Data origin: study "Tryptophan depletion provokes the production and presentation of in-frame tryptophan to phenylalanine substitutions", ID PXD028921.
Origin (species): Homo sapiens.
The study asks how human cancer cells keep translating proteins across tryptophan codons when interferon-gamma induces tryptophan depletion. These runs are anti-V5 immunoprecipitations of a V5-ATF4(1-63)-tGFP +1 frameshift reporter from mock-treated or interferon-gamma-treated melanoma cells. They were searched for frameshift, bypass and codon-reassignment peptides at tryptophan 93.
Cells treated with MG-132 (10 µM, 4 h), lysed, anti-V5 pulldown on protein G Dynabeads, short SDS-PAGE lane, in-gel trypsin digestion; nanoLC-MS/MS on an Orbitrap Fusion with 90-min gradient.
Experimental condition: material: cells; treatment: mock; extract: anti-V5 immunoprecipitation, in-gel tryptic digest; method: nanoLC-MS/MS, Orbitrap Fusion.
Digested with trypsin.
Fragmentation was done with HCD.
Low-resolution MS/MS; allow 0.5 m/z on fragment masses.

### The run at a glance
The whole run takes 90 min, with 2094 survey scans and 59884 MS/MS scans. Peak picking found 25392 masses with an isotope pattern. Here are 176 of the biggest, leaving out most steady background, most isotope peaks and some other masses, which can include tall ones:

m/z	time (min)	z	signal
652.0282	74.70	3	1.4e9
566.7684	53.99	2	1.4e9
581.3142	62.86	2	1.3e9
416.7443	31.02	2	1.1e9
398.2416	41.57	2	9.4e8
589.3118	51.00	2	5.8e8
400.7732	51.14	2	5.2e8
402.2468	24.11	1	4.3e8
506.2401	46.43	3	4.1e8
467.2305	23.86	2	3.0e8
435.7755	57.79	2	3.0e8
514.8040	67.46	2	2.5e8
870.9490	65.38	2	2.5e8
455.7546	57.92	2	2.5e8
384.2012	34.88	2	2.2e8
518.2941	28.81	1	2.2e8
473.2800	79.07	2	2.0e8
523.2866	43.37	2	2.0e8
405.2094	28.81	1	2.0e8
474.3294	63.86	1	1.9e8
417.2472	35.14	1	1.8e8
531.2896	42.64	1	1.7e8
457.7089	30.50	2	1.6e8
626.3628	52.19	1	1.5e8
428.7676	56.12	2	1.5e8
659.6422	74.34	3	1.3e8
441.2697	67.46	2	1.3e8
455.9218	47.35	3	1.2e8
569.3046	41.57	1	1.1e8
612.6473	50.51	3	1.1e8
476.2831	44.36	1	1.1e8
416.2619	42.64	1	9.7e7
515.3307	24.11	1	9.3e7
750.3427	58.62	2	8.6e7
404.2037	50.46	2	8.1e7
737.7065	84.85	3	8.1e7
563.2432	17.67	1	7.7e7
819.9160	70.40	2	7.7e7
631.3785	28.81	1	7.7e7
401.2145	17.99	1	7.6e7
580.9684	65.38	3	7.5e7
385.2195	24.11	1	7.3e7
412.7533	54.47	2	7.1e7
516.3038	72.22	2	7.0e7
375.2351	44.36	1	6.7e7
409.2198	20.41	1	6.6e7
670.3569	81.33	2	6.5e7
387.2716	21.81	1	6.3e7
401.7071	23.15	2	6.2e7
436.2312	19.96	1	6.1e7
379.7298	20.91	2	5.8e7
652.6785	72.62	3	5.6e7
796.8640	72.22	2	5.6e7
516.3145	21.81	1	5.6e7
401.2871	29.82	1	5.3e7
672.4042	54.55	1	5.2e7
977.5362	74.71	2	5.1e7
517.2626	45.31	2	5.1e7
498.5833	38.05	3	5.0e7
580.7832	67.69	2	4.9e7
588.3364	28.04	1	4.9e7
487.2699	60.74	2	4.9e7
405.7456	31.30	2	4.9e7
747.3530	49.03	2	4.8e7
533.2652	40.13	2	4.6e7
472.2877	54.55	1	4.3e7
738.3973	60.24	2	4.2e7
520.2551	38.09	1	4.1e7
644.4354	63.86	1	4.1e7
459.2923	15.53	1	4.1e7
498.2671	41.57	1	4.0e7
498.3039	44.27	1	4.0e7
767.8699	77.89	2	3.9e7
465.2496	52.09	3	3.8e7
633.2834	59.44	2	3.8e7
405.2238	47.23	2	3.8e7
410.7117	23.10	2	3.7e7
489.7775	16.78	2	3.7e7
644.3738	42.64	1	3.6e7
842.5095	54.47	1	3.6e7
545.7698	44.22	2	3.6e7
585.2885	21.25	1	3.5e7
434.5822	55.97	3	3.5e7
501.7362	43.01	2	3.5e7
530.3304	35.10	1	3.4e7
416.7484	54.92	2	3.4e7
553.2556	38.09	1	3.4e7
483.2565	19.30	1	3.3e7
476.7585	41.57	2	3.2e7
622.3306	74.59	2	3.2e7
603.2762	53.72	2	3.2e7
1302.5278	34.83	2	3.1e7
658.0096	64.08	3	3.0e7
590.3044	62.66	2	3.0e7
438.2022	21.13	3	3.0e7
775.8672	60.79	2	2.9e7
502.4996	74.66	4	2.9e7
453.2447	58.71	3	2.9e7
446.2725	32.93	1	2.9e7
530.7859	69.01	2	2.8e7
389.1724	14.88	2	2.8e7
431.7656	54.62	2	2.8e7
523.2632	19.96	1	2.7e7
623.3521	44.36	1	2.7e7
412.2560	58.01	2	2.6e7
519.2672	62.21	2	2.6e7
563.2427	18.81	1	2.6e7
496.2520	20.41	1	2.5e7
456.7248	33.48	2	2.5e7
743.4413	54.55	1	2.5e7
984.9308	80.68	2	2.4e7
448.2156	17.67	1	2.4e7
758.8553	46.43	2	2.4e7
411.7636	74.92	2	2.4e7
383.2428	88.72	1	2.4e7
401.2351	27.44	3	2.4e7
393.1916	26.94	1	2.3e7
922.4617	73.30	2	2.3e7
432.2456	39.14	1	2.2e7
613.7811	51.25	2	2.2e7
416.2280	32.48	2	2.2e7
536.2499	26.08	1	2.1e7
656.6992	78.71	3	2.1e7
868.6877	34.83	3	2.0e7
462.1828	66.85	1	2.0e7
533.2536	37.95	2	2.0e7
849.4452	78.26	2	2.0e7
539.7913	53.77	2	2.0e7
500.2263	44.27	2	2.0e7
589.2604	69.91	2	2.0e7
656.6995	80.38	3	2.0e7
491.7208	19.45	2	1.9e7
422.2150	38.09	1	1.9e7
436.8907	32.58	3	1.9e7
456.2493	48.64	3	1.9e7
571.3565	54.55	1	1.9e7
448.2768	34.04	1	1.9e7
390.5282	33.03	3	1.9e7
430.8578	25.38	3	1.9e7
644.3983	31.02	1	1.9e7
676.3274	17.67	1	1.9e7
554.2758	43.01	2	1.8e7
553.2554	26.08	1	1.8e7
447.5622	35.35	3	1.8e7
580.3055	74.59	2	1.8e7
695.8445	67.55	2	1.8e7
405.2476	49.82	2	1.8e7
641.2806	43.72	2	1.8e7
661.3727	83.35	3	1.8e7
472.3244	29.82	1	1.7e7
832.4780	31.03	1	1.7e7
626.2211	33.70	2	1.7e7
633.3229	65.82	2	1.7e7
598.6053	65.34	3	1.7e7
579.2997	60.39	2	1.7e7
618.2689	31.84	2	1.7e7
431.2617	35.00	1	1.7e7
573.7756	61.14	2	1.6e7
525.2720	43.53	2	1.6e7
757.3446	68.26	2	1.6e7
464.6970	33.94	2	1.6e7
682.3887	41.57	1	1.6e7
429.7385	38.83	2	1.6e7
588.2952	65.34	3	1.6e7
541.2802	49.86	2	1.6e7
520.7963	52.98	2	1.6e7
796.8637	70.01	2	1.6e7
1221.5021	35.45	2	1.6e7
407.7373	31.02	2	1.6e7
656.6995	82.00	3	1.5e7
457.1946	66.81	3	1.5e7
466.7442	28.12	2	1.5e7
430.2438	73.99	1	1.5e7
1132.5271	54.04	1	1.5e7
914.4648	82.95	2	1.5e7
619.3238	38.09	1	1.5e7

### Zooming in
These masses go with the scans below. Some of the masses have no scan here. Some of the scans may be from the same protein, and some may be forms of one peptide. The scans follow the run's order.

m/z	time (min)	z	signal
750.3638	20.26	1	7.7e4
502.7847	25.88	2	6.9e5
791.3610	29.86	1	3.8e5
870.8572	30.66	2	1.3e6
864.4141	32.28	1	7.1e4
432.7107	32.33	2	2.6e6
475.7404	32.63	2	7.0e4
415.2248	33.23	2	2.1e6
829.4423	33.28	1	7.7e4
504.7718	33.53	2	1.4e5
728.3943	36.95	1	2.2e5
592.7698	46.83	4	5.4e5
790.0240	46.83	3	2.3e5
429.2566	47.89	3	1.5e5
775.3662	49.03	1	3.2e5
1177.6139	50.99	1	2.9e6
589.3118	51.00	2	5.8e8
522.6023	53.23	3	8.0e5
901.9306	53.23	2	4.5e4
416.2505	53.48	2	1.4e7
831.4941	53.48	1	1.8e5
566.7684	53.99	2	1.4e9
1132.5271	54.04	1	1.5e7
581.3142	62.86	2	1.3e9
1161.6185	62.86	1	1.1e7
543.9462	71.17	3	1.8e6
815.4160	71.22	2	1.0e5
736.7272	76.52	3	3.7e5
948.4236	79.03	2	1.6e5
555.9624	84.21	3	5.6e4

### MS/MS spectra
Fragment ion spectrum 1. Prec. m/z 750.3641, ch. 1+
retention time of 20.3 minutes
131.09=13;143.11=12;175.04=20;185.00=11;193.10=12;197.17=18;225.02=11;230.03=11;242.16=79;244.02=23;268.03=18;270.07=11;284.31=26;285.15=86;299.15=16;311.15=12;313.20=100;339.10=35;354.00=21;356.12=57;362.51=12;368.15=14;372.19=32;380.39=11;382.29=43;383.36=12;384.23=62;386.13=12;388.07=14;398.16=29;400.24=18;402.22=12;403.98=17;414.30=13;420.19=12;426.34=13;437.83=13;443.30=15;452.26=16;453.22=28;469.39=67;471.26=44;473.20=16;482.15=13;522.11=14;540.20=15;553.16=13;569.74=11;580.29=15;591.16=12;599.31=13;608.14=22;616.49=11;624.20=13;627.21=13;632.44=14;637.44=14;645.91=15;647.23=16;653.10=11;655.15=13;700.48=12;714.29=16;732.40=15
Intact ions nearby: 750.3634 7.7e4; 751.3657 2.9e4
Labelled peaks: 143.11 -> b2, 175.04 -> y2-H2O, 193.10 -> y2, 242.16 -> b3, 285.15 -> a4, 313.20 -> b4, 356.12 -> a5, 384.23 -> b5, 420.19 -> y5-H2O, 443.30 -> a6, 453.22 -> b6-H2O, 471.26 -> b6, 540.20 -> b7-H2O, 732.40 -> precursor-H2O
Proposed sequence: AAVAASSSS
Match confidence: 99%

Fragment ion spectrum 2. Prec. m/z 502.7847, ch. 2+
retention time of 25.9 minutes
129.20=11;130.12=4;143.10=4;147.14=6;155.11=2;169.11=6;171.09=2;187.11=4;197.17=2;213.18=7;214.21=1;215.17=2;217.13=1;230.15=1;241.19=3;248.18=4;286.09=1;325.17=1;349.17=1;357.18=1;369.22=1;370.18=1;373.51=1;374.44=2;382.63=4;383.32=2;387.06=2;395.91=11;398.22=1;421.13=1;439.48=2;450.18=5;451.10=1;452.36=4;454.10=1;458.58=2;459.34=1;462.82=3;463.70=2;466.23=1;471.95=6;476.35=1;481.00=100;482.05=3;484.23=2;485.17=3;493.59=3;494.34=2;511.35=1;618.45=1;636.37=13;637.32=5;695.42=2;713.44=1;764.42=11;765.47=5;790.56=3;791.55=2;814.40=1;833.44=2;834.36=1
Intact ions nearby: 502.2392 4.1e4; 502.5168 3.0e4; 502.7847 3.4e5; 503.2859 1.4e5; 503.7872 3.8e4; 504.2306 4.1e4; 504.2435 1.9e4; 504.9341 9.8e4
Labelled peaks: none
Proposed sequence: unknown

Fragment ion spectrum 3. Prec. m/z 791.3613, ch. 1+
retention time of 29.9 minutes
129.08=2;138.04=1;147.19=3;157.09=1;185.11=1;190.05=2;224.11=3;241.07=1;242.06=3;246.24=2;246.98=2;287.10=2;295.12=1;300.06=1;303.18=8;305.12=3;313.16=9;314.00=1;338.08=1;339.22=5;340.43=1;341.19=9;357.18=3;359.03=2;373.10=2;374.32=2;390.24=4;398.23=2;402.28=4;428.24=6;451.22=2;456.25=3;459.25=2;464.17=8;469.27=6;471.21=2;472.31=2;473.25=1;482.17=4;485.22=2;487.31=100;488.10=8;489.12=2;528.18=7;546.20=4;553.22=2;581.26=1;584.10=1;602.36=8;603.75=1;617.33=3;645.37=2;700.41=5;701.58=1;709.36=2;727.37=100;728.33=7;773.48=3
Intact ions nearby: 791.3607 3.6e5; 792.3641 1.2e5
Labelled peaks: 390.24 -> y4, 471.21 -> b4-H2O, 487.31 -> y5, 528.18 -> b5-H2O, 602.36 -> y6
Proposed sequence: (ac)-M(ox)DPSGVK
Match confidence: 99%

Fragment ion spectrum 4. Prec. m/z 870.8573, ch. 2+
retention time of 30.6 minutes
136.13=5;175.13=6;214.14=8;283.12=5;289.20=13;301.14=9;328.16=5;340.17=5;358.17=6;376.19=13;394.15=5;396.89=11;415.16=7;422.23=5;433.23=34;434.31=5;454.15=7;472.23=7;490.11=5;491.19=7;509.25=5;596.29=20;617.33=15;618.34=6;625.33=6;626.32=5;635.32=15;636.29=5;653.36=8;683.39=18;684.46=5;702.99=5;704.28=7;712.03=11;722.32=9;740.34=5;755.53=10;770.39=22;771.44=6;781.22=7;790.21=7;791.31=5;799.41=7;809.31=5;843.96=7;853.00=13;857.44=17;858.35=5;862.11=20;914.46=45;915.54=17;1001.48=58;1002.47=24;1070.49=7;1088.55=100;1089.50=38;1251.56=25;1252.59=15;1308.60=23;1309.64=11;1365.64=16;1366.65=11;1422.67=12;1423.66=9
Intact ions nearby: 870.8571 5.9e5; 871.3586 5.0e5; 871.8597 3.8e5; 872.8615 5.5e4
Labelled peaks: 136.13 -> imm(Y), 175.13 -> y1, 214.14 -> b3-H2O or y2-H2O, 289.20 -> y3, 301.14 -> b4-H2O, 376.19 -> b5 or y4, 415.16 -> b6-H2O, 433.23 -> y5 or b6, 472.23 -> b7-H2O, 490.11 -> b7, 596.29 -> y6, 617.33 -> y13-H2O 2+, 625.33 -> a8, 635.32 -> b8-H2O, 653.36 -> b8, 683.39 -> y7, 684.46 -> y7 isotope, 702.99 -> y16-H2O 2+, 712.03 -> y16 2+, 722.32 -> b9-H2O, 740.34 -> b9, 755.53 -> y17 2+, 770.39 -> y8, 771.44 -> y8 isotope, 809.31 -> b10-H2O, 857.44 -> y9, 858.35 -> y9 isotope, 862.11 -> precursor-H2O 2+, 914.46 -> y10, 915.54 -> y10 isotope, 1001.48 -> y11, 1002.47 -> y11 isotope, 1070.49 -> y12-H2O, 1088.55 -> y12, 1089.50 -> y12 isotope, 1251.56 -> y13, 1252.59 -> y13 isotope, 1308.60 -> y14 or b15, 1365.64 -> y15, 1366.65 -> y15 isotope, 1422.67 -> y16, 1423.66 -> y16 isotope
Proposed sequence: GSSSGGGYSSGSSSYGSGGR
Match confidence: 99%

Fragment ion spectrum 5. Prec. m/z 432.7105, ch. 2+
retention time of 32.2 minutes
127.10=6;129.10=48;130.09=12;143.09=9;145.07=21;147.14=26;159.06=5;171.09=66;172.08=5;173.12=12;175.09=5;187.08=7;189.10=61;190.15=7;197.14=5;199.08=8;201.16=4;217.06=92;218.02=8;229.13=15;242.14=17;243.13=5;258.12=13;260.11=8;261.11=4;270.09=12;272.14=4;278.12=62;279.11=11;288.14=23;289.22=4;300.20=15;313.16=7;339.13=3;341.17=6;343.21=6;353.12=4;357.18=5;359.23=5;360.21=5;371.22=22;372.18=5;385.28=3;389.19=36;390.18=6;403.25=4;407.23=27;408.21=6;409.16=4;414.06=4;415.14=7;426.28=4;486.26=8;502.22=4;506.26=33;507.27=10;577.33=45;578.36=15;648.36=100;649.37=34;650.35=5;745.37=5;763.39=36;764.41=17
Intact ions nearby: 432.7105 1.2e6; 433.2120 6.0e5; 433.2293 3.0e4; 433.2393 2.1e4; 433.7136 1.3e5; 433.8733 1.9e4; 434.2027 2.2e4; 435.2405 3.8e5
Labelled peaks: 129.10 -> y1-H2O, 147.14 -> y1, 189.10 -> a2, 199.08 -> b2-H2O, 217.06 -> b2, 270.09 -> b3-H2O, 278.12 -> y2, 288.14 -> b3, 341.17 -> b4-H2O, 359.23 -> b4, 389.19 -> y3-H2O, 407.23 -> y3, 408.21 -> y3 isotope, 506.26 -> y4, 507.27 -> y4 isotope, 577.33 -> y5, 578.36 -> y5 isotope, 648.36 -> y6, 649.37 -> y6 isotope, 745.37 -> y7-H2O, 763.39 -> y7, 764.41 -> y7 isotope
Proposed sequence: TDAAVEMK
Match confidence: 99%

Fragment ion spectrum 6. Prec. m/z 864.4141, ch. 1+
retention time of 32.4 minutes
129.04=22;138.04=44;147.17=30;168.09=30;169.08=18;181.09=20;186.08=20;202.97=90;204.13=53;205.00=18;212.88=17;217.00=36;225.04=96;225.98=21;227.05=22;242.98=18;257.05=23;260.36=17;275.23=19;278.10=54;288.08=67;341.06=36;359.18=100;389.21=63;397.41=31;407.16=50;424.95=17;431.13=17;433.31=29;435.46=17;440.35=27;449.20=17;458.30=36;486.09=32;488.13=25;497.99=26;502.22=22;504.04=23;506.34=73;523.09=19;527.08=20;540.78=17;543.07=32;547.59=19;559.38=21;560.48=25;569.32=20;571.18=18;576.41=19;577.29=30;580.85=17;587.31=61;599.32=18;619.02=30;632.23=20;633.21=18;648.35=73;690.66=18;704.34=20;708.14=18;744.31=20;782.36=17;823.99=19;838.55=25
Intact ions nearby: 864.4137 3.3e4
The same neutral mass as scan 5, at another charge and at about the same time. The peaks in common include scan 5's b3, b4, y1, y2, y3, y4, y5 and y6.
Labelled peaks: 129.04 -> y1-H2O, 147.17 -> y1, 217.00 -> b2, 278.10 -> y2, 288.08 -> b3, 341.06 -> b4-H2O, 359.18 -> b4, 407.16 -> y3, 440.35 -> b5-H2O, 458.30 -> b5, 506.34 -> y4, 559.38 -> a6 or y5-H2O, 569.32 -> b6-H2O, 577.29 -> y5, 587.31 -> b6, 648.35 -> y6
Proposed sequence: TDAAVEMK
Match confidence: 99%

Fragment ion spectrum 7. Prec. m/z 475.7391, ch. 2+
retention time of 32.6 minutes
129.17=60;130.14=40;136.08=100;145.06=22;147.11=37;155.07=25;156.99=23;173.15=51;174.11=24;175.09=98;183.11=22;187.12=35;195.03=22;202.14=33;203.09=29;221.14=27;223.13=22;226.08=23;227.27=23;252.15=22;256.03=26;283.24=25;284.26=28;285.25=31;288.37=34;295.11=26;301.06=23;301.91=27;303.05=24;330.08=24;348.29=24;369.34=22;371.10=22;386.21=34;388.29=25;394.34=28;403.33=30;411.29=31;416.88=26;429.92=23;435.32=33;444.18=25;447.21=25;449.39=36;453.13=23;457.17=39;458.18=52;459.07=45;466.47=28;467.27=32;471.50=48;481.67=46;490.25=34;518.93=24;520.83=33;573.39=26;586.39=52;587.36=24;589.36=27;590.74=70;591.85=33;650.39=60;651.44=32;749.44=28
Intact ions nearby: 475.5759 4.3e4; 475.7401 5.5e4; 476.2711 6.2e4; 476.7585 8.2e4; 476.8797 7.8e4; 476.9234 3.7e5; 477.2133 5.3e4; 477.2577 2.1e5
Labelled peaks: 175.09 -> y1, 202.14 -> b2, 283.24 -> b3-H2O, 284.26 -> b3-NH3, 288.37 -> y2, 301.06 -> b3, 388.29 -> b4, 435.32 -> y3, 650.39 -> y5, 651.44 -> y5 isotope, 749.44 -> y6
Proposed sequence: NSVSQM(ox)LR
Match confidence: 75%

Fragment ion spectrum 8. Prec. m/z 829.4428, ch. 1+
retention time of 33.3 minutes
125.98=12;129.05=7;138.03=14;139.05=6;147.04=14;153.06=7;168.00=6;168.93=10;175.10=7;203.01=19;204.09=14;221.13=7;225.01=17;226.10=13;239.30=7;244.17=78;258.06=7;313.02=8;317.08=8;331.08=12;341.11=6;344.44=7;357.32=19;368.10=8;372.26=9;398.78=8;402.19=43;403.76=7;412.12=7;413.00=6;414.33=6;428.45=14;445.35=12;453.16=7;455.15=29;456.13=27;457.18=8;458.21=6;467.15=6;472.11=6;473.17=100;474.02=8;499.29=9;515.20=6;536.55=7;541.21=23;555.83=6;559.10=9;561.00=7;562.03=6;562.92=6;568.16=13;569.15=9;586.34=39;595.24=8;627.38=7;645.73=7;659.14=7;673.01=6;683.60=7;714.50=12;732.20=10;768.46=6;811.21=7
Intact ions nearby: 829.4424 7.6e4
Labelled peaks: 147.04 -> y1, 175.10 -> a2, 203.01 -> b2, 244.17 -> y2, 331.08 -> b3, 357.32 -> y3, 402.19 -> b4, 428.45 -> y4, 445.35 -> a5, 455.15 -> b5-H2O, 473.17 -> b5, 474.02 -> b5 isotope, 499.29 -> y5, 568.16 -> b6-H2O, 586.34 -> b6, 714.50 -> y7
Proposed sequence: DSQAALPK
Match confidence: 99%

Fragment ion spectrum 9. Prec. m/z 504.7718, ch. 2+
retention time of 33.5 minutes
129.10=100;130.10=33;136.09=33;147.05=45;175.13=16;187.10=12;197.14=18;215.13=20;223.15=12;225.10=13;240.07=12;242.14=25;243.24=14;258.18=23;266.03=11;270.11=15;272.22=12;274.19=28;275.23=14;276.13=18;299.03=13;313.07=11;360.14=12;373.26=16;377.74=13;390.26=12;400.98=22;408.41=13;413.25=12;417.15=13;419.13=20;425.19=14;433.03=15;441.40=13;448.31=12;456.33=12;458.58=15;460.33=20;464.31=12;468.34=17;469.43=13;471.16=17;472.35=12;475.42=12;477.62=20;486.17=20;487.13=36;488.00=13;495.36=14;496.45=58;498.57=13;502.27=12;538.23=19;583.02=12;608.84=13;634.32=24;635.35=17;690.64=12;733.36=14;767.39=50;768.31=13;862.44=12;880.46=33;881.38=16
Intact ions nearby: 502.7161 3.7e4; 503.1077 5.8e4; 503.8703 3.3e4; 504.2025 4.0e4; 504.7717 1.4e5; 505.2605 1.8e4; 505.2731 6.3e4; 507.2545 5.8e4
Labelled peaks: 129.10 -> y1-H2O, 136.09 -> imm(Y), 147.05 -> y1, 225.10 -> b2-NH3, 242.14 -> b2, 276.13 -> y2, 471.16 -> b4, 538.23 -> y4, 634.32 -> b5, 733.36 -> b6, 767.39 -> y6, 768.31 -> y6 isotope, 862.44 -> b7, 880.46 -> y7, 881.38 -> y7 isotope
Proposed sequence: KINDYVEK
Match confidence: 99%

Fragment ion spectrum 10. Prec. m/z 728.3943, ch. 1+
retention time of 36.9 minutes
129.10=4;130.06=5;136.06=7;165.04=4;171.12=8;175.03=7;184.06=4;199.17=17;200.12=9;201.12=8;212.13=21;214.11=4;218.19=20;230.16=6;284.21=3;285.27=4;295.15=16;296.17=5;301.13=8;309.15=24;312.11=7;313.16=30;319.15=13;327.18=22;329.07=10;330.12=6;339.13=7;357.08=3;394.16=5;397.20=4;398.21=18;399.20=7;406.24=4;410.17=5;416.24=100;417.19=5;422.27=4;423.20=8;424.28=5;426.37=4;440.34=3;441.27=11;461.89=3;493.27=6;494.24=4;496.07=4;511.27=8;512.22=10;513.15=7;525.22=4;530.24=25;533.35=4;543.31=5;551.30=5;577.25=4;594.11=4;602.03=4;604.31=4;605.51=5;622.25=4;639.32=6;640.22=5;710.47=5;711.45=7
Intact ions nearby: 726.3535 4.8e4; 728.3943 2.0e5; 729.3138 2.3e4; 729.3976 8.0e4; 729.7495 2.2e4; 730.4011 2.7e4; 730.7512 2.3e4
Labelled peaks: 171.12 -> a2, 199.17 -> b2, 218.19 -> y2, 313.16 -> b3, 319.15 -> y3, 398.21 -> y4-H2O, 416.24 -> y4, 417.19 -> y4 isotope, 511.27 -> b5, 512.22 -> y5-H2O, 530.24 -> y5
Proposed sequence: VVNPTQA
Match confidence: 99%

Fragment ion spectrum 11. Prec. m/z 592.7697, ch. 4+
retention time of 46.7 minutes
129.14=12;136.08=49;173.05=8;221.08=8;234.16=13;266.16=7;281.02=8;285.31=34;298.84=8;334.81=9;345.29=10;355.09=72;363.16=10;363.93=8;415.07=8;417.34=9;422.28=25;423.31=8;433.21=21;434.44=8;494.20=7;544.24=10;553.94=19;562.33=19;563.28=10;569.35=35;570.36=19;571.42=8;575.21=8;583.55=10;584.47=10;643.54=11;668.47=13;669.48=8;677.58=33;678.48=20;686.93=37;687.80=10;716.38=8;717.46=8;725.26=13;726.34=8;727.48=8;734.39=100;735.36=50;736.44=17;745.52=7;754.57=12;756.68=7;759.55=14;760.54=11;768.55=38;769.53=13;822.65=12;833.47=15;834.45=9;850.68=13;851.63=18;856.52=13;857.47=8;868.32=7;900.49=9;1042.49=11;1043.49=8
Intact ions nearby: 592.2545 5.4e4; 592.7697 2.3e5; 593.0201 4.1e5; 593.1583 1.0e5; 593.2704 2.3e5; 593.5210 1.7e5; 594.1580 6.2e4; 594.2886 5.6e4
Labelled peaks: 129.14 -> y1-H2O, 136.08 -> imm(Y), 234.16 -> y2, 266.16 -> b2, 285.31 -> b5 2+, 334.81 -> b6 2+, 363.16 -> b7 2+, 417.34 -> y8 2+, 422.28 -> b4, 423.31 -> b4 isotope, 433.21 -> y4, 562.33 -> y5, 569.35 -> b5, 643.54 -> b12 2+, 668.47 -> b6, 686.93 -> b13 2+, 716.38 -> y7-H2O, 725.26 -> b7, 734.39 -> y7, 735.36 -> y7 isotope, 759.55 -> b14-H2O 2+, 768.55 -> b14 2+, 822.65 -> y15 2+, 833.47 -> y8, 834.45 -> y8 isotope, 856.52 -> b8, 857.47 -> b8 isotope, 900.49 -> y17 2+, 1042.49 -> b10, 1043.49 -> b10 isotope
Proposed sequence: HQGVM(ox)VGMGQ(deam)KDSYVGDEAQSK
Match confidence: 95%

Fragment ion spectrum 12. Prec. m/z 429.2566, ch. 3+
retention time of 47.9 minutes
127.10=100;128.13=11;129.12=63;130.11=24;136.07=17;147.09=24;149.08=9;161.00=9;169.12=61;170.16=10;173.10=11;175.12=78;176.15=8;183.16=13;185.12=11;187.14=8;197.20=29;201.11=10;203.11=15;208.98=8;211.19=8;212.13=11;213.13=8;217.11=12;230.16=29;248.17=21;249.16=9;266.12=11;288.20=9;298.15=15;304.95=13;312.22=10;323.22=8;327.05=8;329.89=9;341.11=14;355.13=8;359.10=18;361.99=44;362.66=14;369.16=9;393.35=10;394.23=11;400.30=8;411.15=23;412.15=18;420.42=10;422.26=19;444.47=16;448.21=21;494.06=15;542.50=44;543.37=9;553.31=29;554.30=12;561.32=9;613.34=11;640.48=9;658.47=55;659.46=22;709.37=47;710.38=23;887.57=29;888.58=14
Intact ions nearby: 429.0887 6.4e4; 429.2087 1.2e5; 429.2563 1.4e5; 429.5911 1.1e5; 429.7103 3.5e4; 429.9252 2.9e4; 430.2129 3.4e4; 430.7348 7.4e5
Labelled peaks: 129.12 -> y1-H2O, 147.09 -> y1, 175.12 -> a2, 185.12 -> b2-H2O, 203.11 -> b2, 230.16 -> y2-H2O, 248.17 -> y2, 329.89 -> y6 2+ or y9 3+, 361.99 -> y10 3+, 394.23 -> y7 2+, 444.47 -> y8 2+, 448.21 -> y4, 494.06 -> y9 2+, 542.50 -> y10 2+, 561.32 -> y5 or b11-H2O 2+, 658.47 -> y6, 659.46 -> y6 isotope, 887.57 -> y8, 888.58 -> y8 isotope
Proposed sequence: AMPVTKPITVTK
Match confidence: 99%

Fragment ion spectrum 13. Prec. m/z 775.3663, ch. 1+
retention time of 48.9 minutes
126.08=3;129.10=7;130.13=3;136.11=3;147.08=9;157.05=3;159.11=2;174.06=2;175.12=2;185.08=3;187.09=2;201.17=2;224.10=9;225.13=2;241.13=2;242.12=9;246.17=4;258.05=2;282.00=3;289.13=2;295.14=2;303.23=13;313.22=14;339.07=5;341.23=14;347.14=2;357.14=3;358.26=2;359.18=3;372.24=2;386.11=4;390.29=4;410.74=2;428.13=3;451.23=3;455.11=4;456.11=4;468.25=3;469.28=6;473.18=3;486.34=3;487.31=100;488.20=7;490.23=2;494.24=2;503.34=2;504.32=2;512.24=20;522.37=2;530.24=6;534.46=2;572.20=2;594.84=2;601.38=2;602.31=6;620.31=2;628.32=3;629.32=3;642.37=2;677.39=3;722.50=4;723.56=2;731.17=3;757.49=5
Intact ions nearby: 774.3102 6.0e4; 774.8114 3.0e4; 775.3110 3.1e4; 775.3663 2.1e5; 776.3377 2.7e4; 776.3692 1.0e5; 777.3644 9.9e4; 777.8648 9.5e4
Labelled peaks: 147.08 -> y1, 303.23 -> y3, 487.31 -> y5, 488.20 -> y5 isotope, 512.24 -> b5-H2O
Proposed sequence: (ac)-MDPSGVK
Match confidence: 99%

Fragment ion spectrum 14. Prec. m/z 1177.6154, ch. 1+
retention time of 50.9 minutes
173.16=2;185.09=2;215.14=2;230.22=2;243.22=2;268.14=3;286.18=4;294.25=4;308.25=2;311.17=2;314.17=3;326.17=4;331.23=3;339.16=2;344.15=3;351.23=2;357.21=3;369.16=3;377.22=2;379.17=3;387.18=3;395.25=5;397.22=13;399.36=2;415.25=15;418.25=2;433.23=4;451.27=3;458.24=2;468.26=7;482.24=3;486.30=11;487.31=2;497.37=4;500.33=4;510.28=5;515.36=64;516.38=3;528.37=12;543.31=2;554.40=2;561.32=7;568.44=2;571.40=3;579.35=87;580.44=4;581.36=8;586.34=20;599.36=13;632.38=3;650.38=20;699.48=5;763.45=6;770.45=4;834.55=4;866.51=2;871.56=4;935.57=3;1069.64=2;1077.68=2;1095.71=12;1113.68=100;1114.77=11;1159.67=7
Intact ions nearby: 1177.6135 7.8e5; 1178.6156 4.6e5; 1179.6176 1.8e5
Labelled peaks: 397.22 -> b4-H2O, 415.25 -> b4, 528.37 -> b5, 579.35 -> y5, 580.44 -> y5 isotope, 581.36 -> b6-H2O, 599.36 -> b6, 650.38 -> y6, 763.45 -> y7, 935.57 -> y9, 1159.67 -> precursor-H2O
Proposed sequence: EITALAPSTM(ox)K
Match confidence: 99%

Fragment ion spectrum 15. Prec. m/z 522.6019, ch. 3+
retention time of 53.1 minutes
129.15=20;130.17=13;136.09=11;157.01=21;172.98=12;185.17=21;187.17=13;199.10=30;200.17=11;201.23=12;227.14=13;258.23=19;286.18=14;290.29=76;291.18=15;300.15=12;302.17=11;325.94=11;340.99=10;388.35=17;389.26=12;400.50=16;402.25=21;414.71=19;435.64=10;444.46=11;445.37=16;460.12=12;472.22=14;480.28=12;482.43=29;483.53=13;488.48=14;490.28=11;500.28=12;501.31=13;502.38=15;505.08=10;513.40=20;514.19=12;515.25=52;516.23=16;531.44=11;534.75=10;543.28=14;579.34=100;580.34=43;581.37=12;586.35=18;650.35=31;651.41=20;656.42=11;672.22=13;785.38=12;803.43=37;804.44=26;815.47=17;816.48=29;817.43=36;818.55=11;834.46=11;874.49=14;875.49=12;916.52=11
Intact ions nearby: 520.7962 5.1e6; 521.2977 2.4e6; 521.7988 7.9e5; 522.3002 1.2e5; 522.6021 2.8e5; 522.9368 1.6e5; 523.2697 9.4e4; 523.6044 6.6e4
Relative to scan 14, this peptide measures about 388.18 Da heavier. Shared peaks include that scan's y5 and y6. Shifted by that mass: scan 14's b4 to 803.43 (b7 here), b5 to 916.52 (b8 here).
Labelled peaks: 129.15 -> y1-H2O, 290.29 -> y5 2+, 325.94 -> y6 2+, 402.25 -> b7 2+, 482.43 -> y4, 483.53 -> y4 isotope, 500.28 -> b4-H2O, 579.34 -> y5, 580.34 -> y5 isotope, 586.35 -> b11 2+, 650.35 -> y6, 803.43 -> b7, 834.46 -> y8, 916.52 -> b8
Proposed sequence: MQ(deam)KEITALAPSTM(ox)K
Match confidence: 98%

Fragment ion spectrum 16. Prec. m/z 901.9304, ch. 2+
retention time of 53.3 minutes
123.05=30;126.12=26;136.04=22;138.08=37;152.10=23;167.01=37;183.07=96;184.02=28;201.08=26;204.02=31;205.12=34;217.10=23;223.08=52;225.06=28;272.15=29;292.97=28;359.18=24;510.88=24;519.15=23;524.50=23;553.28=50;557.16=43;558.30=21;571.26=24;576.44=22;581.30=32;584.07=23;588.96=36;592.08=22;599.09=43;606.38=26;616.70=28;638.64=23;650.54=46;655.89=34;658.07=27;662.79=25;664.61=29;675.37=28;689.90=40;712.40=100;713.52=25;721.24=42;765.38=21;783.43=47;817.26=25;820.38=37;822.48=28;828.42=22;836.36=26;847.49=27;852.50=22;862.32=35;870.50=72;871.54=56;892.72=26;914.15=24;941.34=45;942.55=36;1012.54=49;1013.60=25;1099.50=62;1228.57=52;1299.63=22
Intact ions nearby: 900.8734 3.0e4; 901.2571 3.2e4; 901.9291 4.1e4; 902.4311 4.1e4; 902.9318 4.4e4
Labelled peaks: 217.10 -> b2, 272.15 -> y2, 359.18 -> y3, 557.16 -> b6-H2O, 558.30 -> b6-H2O isotope, 650.54 -> y14 2+, 712.40 -> y7, 713.52 -> y7 isotope, 765.38 -> y8-H2O, 783.43 -> y8, 852.50 -> y9-H2O, 862.32 -> b9, 870.50 -> y9, 941.34 -> y10, 1012.54 -> y11, 1013.60 -> y11 isotope, 1099.50 -> y12, 1228.57 -> y13, 1299.63 -> y14
Proposed sequence: SELSSAESAASAPQGASPR
Match confidence: 99%

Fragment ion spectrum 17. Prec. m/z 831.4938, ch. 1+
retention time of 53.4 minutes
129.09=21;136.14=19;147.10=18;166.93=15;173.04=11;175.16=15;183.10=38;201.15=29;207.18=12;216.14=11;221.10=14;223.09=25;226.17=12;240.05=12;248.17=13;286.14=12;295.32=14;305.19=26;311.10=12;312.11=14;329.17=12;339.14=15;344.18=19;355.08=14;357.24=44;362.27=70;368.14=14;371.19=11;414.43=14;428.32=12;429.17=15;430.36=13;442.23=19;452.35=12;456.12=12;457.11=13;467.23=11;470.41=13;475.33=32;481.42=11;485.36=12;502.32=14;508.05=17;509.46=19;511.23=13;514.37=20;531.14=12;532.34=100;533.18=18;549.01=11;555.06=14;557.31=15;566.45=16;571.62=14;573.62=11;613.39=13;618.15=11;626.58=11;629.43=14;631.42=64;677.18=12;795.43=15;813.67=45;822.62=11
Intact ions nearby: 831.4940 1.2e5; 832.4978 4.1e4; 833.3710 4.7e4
Labelled peaks: 129.09 -> y1-H2O, 147.10 -> y1, 183.10 -> b2-H2O, 201.15 -> b2, 248.17 -> y2, 305.19 -> y3, 339.14 -> b4-H2O, 344.18 -> y4-H2O, 357.24 -> b4, 362.27 -> y4, 452.35 -> b5-H2O, 470.41 -> b5, 475.33 -> y5, 514.37 -> y6-H2O, 532.34 -> y6, 533.18 -> y6 isotope, 566.45 -> b7-H2O, 613.39 -> y7-H2O, 631.42 -> y7
Proposed sequence: SLVGLGGTK
Match confidence: 99%

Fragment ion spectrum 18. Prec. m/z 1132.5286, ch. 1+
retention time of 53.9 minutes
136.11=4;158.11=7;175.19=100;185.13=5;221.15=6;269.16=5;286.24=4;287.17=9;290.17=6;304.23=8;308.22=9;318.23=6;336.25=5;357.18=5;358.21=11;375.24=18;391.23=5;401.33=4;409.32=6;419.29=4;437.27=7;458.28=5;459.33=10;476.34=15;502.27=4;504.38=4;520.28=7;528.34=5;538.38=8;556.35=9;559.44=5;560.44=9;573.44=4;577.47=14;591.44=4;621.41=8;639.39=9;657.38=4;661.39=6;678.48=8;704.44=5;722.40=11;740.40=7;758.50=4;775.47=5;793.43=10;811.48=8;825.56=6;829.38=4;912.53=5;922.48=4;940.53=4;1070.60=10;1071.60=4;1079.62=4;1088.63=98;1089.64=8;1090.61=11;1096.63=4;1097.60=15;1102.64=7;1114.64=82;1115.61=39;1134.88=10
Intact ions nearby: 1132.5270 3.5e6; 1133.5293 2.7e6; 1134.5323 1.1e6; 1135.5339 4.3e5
Labelled peaks: 175.19 -> y1, 287.17 -> y2-NH3, 308.22 -> b3, 358.21 -> y3-NH3, 375.24 -> y3, 459.33 -> y4-NH3, 476.34 -> y4, 556.35 -> b5, 560.44 -> y5-NH3, 577.47 -> y5, 639.39 -> b6-H2O, 678.48 -> y6, 740.40 -> b7-H2O, 811.48 -> b8-H2O, 912.53 -> y8, 940.53 -> b9-H2O, 1114.64 -> precursor-H2O
Proposed sequence: GYSFTTTAER
Match confidence: 99%

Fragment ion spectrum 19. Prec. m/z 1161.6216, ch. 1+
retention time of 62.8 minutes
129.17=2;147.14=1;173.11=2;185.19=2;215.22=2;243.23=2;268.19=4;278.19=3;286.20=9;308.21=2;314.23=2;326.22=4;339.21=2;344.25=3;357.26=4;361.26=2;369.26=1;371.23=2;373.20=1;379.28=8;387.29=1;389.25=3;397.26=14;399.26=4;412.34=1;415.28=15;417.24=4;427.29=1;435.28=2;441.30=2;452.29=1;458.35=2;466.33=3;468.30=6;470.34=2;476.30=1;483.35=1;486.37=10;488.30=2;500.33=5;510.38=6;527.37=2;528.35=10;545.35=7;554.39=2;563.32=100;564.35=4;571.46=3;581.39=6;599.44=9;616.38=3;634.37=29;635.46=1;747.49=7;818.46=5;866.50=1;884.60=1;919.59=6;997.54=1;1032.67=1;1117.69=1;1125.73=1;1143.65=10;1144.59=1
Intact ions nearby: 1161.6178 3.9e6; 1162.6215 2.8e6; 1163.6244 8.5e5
Against scan 14, this peptide measures about 15.99 Da lighter. The peaks in common include that scan's b4, b5 and b6. Moved by the same mass: scan 14's y5 to 563.32, y6 to 634.37, y7 to 747.49, y9 to 919.59.
Labelled peaks: 215.22 -> a2, 397.26 -> b4-H2O, 415.28 -> b4, 510.38 -> b5-H2O, 528.35 -> b5, 563.32 -> y5, 564.35 -> y5 isotope, 581.39 -> b6-H2O, 599.44 -> b6, 634.37 -> y6, 635.46 -> y6 isotope, 747.49 -> y7, 818.46 -> y8, 919.59 -> y9, 1143.65 -> precursor-H2O
Proposed sequence: EITALAPSTMK
Match confidence: 99%

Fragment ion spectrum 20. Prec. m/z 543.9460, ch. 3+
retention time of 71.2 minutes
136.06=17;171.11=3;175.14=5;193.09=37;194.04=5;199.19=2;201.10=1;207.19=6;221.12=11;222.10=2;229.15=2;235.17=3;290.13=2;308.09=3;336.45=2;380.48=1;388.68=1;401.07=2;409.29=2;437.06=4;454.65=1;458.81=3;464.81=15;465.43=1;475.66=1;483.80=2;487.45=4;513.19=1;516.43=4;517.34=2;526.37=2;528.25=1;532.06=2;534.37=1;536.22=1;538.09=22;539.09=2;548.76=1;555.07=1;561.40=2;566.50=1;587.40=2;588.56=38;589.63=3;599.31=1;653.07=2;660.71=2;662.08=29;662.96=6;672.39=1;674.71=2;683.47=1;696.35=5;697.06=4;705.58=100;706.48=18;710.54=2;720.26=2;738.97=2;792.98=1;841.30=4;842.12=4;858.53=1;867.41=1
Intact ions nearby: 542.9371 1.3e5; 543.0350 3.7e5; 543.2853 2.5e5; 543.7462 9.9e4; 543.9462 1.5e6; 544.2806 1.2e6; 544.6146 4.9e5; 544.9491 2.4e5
Labelled peaks: 136.06 -> imm(Y), 175.14 -> y1, 193.09 -> a2, 221.12 -> b2, 290.13 -> b3-H2O, 308.09 -> b3, 464.81 -> y12-H2O 3+, 487.45 -> y8 2+, 516.43 -> y4, 588.56 -> y10 2+, 662.08 -> y11 2+, 705.58 -> y12 2+
Proposed sequence: GYSFTTTAEREIVR
Match confidence: 99%

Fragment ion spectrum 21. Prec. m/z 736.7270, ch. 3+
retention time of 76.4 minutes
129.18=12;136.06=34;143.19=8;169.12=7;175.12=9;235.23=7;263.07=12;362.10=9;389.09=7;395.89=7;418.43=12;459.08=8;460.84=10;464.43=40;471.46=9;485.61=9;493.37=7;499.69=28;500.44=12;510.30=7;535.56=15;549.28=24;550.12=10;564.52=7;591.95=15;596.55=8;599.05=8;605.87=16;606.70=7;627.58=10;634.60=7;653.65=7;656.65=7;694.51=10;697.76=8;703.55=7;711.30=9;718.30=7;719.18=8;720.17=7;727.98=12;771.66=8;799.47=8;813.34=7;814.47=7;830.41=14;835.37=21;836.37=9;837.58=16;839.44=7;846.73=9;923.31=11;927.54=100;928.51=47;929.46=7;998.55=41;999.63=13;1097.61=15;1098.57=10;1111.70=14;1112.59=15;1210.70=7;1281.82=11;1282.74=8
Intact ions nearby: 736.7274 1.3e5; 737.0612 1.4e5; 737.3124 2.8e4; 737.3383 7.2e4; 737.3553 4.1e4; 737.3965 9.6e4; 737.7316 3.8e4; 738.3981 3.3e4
Labelled peaks: 129.18 -> y1-H2O, 136.06 -> imm(Y), 395.89 -> b6 2+, 464.43 -> b7 2+, 499.69 -> b8 2+, 549.28 -> b9 2+, 599.05 -> b10 2+, 605.87 -> y11 2+, 927.54 -> b7, 928.51 -> b7 isotope, 998.55 -> b8, 999.63 -> b8 isotope, 1097.61 -> b9, 1098.57 -> b9 isotope, 1111.70 -> y10, 1210.70 -> y11, 1281.82 -> y12, 1282.74 -> y12 isotope
Proposed sequence: EPYERDHAVVVGVYRPPPK
Match confidence: 35%

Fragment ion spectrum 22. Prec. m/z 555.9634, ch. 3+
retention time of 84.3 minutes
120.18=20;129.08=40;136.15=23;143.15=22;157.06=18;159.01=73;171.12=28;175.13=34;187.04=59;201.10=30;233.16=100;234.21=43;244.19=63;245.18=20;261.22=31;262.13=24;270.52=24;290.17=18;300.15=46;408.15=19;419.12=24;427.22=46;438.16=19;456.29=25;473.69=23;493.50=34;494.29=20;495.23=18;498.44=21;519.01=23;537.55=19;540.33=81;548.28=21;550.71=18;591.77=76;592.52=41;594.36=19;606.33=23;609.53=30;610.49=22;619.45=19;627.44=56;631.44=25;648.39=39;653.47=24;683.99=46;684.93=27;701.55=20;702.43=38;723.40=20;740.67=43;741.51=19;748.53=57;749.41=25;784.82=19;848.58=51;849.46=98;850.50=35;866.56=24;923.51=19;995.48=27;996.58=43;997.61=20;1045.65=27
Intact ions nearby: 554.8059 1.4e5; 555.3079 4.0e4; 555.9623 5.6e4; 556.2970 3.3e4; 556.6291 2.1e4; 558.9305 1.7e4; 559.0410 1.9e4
Labelled peaks: 120.18 -> imm(F), 159.01 -> a2, 175.13 -> y1, 187.04 -> b2, 290.17 -> y2, 300.15 -> b3, 427.22 -> y3, 456.29 -> a5 or y12 3+, 498.44 -> b10-H2O 2+, 540.33 -> y4, 591.77 -> y10 2+, 627.44 -> y11 2+, 653.47 -> y5, 683.99 -> y12 2+, 740.67 -> y13 2+, 866.56 -> b9, 995.48 -> b10-H2O, 1045.65 -> y9
Proposed sequence: DALLAHGTSFLLHDR
Match confidence: 99%

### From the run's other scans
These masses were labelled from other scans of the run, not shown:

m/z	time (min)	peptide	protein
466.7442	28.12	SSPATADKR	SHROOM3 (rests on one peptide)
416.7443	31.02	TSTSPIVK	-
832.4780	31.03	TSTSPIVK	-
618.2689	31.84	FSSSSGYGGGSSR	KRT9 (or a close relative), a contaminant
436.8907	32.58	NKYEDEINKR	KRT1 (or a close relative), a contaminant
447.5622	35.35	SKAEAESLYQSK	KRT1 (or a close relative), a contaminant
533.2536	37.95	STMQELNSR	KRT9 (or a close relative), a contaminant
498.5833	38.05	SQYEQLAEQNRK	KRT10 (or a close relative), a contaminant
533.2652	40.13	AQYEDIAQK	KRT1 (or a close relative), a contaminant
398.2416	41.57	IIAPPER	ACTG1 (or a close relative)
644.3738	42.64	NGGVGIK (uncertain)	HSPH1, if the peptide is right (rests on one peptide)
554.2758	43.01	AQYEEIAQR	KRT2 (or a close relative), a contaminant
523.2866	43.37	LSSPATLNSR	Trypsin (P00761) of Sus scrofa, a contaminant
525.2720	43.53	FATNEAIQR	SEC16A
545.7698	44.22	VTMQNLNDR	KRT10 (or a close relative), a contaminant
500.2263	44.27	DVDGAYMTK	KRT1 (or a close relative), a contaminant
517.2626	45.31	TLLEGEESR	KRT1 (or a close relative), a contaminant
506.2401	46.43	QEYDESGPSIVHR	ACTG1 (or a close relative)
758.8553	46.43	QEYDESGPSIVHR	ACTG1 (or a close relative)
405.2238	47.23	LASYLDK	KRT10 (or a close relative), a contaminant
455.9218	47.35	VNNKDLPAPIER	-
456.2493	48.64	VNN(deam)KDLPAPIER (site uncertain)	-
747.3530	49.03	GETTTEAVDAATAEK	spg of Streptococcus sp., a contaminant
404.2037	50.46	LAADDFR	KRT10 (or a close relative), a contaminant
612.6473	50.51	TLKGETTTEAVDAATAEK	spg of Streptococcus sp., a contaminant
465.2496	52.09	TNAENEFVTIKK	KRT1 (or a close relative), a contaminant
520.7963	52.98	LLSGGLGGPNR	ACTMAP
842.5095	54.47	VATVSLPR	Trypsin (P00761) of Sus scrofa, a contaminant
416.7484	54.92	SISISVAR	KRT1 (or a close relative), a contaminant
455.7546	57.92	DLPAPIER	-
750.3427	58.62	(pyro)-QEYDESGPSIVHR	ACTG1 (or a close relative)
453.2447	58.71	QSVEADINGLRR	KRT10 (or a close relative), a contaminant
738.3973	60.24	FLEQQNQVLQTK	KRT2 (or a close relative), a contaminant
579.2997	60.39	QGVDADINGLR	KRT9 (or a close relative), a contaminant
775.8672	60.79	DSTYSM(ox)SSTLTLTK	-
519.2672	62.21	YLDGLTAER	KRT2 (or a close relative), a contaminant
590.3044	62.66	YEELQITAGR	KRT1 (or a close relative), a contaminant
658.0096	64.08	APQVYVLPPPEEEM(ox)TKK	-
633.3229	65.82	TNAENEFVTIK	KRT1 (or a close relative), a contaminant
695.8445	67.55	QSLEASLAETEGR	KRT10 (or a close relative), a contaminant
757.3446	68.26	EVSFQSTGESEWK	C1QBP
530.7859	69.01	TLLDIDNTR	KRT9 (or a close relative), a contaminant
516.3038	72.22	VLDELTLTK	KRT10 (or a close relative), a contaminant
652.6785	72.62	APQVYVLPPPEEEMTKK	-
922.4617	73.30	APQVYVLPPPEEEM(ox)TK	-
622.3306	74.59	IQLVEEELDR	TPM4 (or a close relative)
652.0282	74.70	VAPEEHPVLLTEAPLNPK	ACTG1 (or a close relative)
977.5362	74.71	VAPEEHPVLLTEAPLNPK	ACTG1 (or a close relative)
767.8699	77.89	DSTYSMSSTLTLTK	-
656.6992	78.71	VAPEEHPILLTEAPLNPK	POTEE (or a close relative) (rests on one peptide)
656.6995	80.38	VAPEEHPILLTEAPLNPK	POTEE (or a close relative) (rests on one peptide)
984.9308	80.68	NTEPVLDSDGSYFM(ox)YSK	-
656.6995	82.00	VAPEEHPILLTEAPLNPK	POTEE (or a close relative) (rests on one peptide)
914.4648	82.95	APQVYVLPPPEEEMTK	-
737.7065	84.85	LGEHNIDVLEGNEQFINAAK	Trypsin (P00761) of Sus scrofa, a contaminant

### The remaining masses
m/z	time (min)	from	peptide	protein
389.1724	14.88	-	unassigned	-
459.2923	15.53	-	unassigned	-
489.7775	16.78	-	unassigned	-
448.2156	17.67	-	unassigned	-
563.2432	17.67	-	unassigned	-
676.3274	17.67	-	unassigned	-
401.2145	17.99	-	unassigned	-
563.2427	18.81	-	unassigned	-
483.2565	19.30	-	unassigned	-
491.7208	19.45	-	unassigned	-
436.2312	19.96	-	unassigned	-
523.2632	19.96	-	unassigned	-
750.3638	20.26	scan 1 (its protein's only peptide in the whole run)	AAVAASSSS	RPL37 (rests on one peptide)
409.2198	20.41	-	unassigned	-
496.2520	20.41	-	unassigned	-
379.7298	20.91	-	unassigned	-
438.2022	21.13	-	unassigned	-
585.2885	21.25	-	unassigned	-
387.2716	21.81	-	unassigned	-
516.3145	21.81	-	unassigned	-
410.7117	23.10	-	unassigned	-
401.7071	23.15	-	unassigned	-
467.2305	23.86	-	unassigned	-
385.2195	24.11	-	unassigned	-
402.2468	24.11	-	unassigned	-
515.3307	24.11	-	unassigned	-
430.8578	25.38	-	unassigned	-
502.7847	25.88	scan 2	unassigned	-
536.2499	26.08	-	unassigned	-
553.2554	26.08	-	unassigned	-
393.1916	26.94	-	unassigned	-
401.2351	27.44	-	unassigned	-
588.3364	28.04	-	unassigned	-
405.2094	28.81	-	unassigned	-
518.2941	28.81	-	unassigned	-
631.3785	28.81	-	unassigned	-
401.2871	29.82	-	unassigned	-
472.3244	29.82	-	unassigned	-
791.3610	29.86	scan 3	(ac)-M(ox)DPSGVK	SPTAN1
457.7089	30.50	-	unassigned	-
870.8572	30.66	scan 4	GSSSGGGYSSGSSSYGSGGR	KRT2 (or a close relative), a contaminant
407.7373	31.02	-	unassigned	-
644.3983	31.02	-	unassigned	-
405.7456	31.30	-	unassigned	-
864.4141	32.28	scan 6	TDAAVEMK	DBN1
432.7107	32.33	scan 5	TDAAVEMK	DBN1
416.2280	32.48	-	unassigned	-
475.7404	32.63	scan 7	NSVSQM(ox)LR (uncertain)	POLR1B, if the peptide is right
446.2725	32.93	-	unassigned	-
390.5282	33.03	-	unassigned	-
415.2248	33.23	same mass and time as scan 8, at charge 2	DSQAALPK	DBN1
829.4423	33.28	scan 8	DSQAALPK	DBN1
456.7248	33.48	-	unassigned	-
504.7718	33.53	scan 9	KINDYVEK	SERPINA1 of Bos taurus, a contaminant
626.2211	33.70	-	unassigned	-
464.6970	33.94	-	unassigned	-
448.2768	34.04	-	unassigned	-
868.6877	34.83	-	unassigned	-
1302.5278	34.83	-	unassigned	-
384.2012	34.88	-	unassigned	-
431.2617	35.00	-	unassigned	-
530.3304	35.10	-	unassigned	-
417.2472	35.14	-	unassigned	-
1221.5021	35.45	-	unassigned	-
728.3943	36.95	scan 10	VVNPTQA	SERPINA1 of Bos taurus, a contaminant
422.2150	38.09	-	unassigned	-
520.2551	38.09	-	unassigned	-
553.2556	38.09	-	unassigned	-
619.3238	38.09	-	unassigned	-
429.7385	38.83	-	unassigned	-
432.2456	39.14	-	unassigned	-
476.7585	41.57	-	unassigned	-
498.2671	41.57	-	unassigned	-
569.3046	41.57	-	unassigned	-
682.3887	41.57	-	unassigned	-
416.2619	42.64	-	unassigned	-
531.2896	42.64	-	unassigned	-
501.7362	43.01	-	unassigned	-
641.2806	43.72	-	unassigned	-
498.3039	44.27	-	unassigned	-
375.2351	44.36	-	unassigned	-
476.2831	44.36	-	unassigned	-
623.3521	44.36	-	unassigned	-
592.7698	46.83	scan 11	HQGVM(ox)VGMGQ(deam)KDSYVGDEAQSK	ACTG1 (or a close relative)
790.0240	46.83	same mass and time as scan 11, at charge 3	HQGVM(ox)VGMGQ(deam)KDSYVGDEAQSK	ACTG1 (or a close relative)
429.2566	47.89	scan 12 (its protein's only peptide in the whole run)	AMPVTKPITVTK	ZNF512B (rests on one peptide)
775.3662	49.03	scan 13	(ac)-MDPSGVK	SPTAN1
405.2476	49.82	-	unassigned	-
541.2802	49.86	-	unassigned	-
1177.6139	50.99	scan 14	EITALAPSTM(ox)K	ACTG1 (or a close relative)
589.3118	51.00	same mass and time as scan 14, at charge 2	EITALAPSTM(ox)K	ACTG1 (or a close relative)
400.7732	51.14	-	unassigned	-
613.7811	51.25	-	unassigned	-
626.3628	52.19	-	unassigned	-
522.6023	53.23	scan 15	MQ(deam)KEITALAPSTM(ox)K	ACTG1 (or a close relative)
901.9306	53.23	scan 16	SELSSAESAASAPQGASPR	APC2
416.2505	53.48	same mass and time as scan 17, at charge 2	SLVGLGGTK	KRT2 (or a close relative), a contaminant
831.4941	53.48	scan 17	SLVGLGGTK	KRT2 (or a close relative), a contaminant
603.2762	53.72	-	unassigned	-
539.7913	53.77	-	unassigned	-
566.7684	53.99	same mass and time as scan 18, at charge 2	GYSFTTTAER	ACTG1 (or a close relative)
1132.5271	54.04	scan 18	GYSFTTTAER	ACTG1 (or a close relative)
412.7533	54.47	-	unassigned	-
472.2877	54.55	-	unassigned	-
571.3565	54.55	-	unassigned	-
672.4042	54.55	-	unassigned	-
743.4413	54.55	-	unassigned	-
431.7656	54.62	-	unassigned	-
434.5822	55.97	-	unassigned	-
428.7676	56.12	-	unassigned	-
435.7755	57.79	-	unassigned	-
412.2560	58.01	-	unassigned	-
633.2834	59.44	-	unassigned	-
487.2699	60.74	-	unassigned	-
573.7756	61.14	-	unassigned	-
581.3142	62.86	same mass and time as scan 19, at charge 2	EITALAPSTMK	ACTG1 (or a close relative)
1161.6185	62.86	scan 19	EITALAPSTMK	ACTG1 (or a close relative)
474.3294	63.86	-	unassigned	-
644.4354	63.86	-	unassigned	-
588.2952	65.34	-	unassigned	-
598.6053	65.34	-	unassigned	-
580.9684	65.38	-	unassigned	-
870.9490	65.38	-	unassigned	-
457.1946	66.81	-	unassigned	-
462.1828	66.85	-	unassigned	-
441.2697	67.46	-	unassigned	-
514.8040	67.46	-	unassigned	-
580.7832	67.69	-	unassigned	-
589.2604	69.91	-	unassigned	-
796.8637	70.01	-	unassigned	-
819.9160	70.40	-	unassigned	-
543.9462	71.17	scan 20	GYSFTTTAEREIVR	ACTG1 (or a close relative)
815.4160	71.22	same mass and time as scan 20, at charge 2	GYSFTTTAEREIVR	ACTG1 (or a close relative)
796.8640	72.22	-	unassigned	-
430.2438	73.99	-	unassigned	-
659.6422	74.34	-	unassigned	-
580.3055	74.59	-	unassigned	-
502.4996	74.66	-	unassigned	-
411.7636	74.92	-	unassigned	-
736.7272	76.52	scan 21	EPYERDHAVVVGVYRPPPK (only a guess)	FBL, if the peptide is right
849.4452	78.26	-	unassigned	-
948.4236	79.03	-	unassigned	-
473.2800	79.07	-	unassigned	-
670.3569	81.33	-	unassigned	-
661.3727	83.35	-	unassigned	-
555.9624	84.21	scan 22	DALLAHGTSFLLHDR	POLR1B
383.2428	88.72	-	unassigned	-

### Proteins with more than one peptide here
- Scans 4 and 17: 2 peptides of Keratin, type II cytoskeletal 2 epidermal (KRT2, P35908), a common contaminant. These scans cover residues 62-70 and 525-544 of its 639 residues.
- Scans 5, 6 and 8: 2 peptides of Drebrin (DBN1, Q16643). These scans cover residues 72-79 and 166-173 of its 649 residues.
- Scans 9 and 10: 2 peptides of Alpha-1-antiproteinase (SERPINA1, P34955, Bos taurus), a common contaminant. These scans cover residues 178-185 and 410-416 of its 416 residues.
- Scans 11, 14, 15, 18, 19 and 20: 5 peptides of Actin, cytoplasmic 2 (ACTG1, P63261). These scans cover residues 40-61, 197-210 and 313-326 of its 375 residues. Each could also come from a close relative.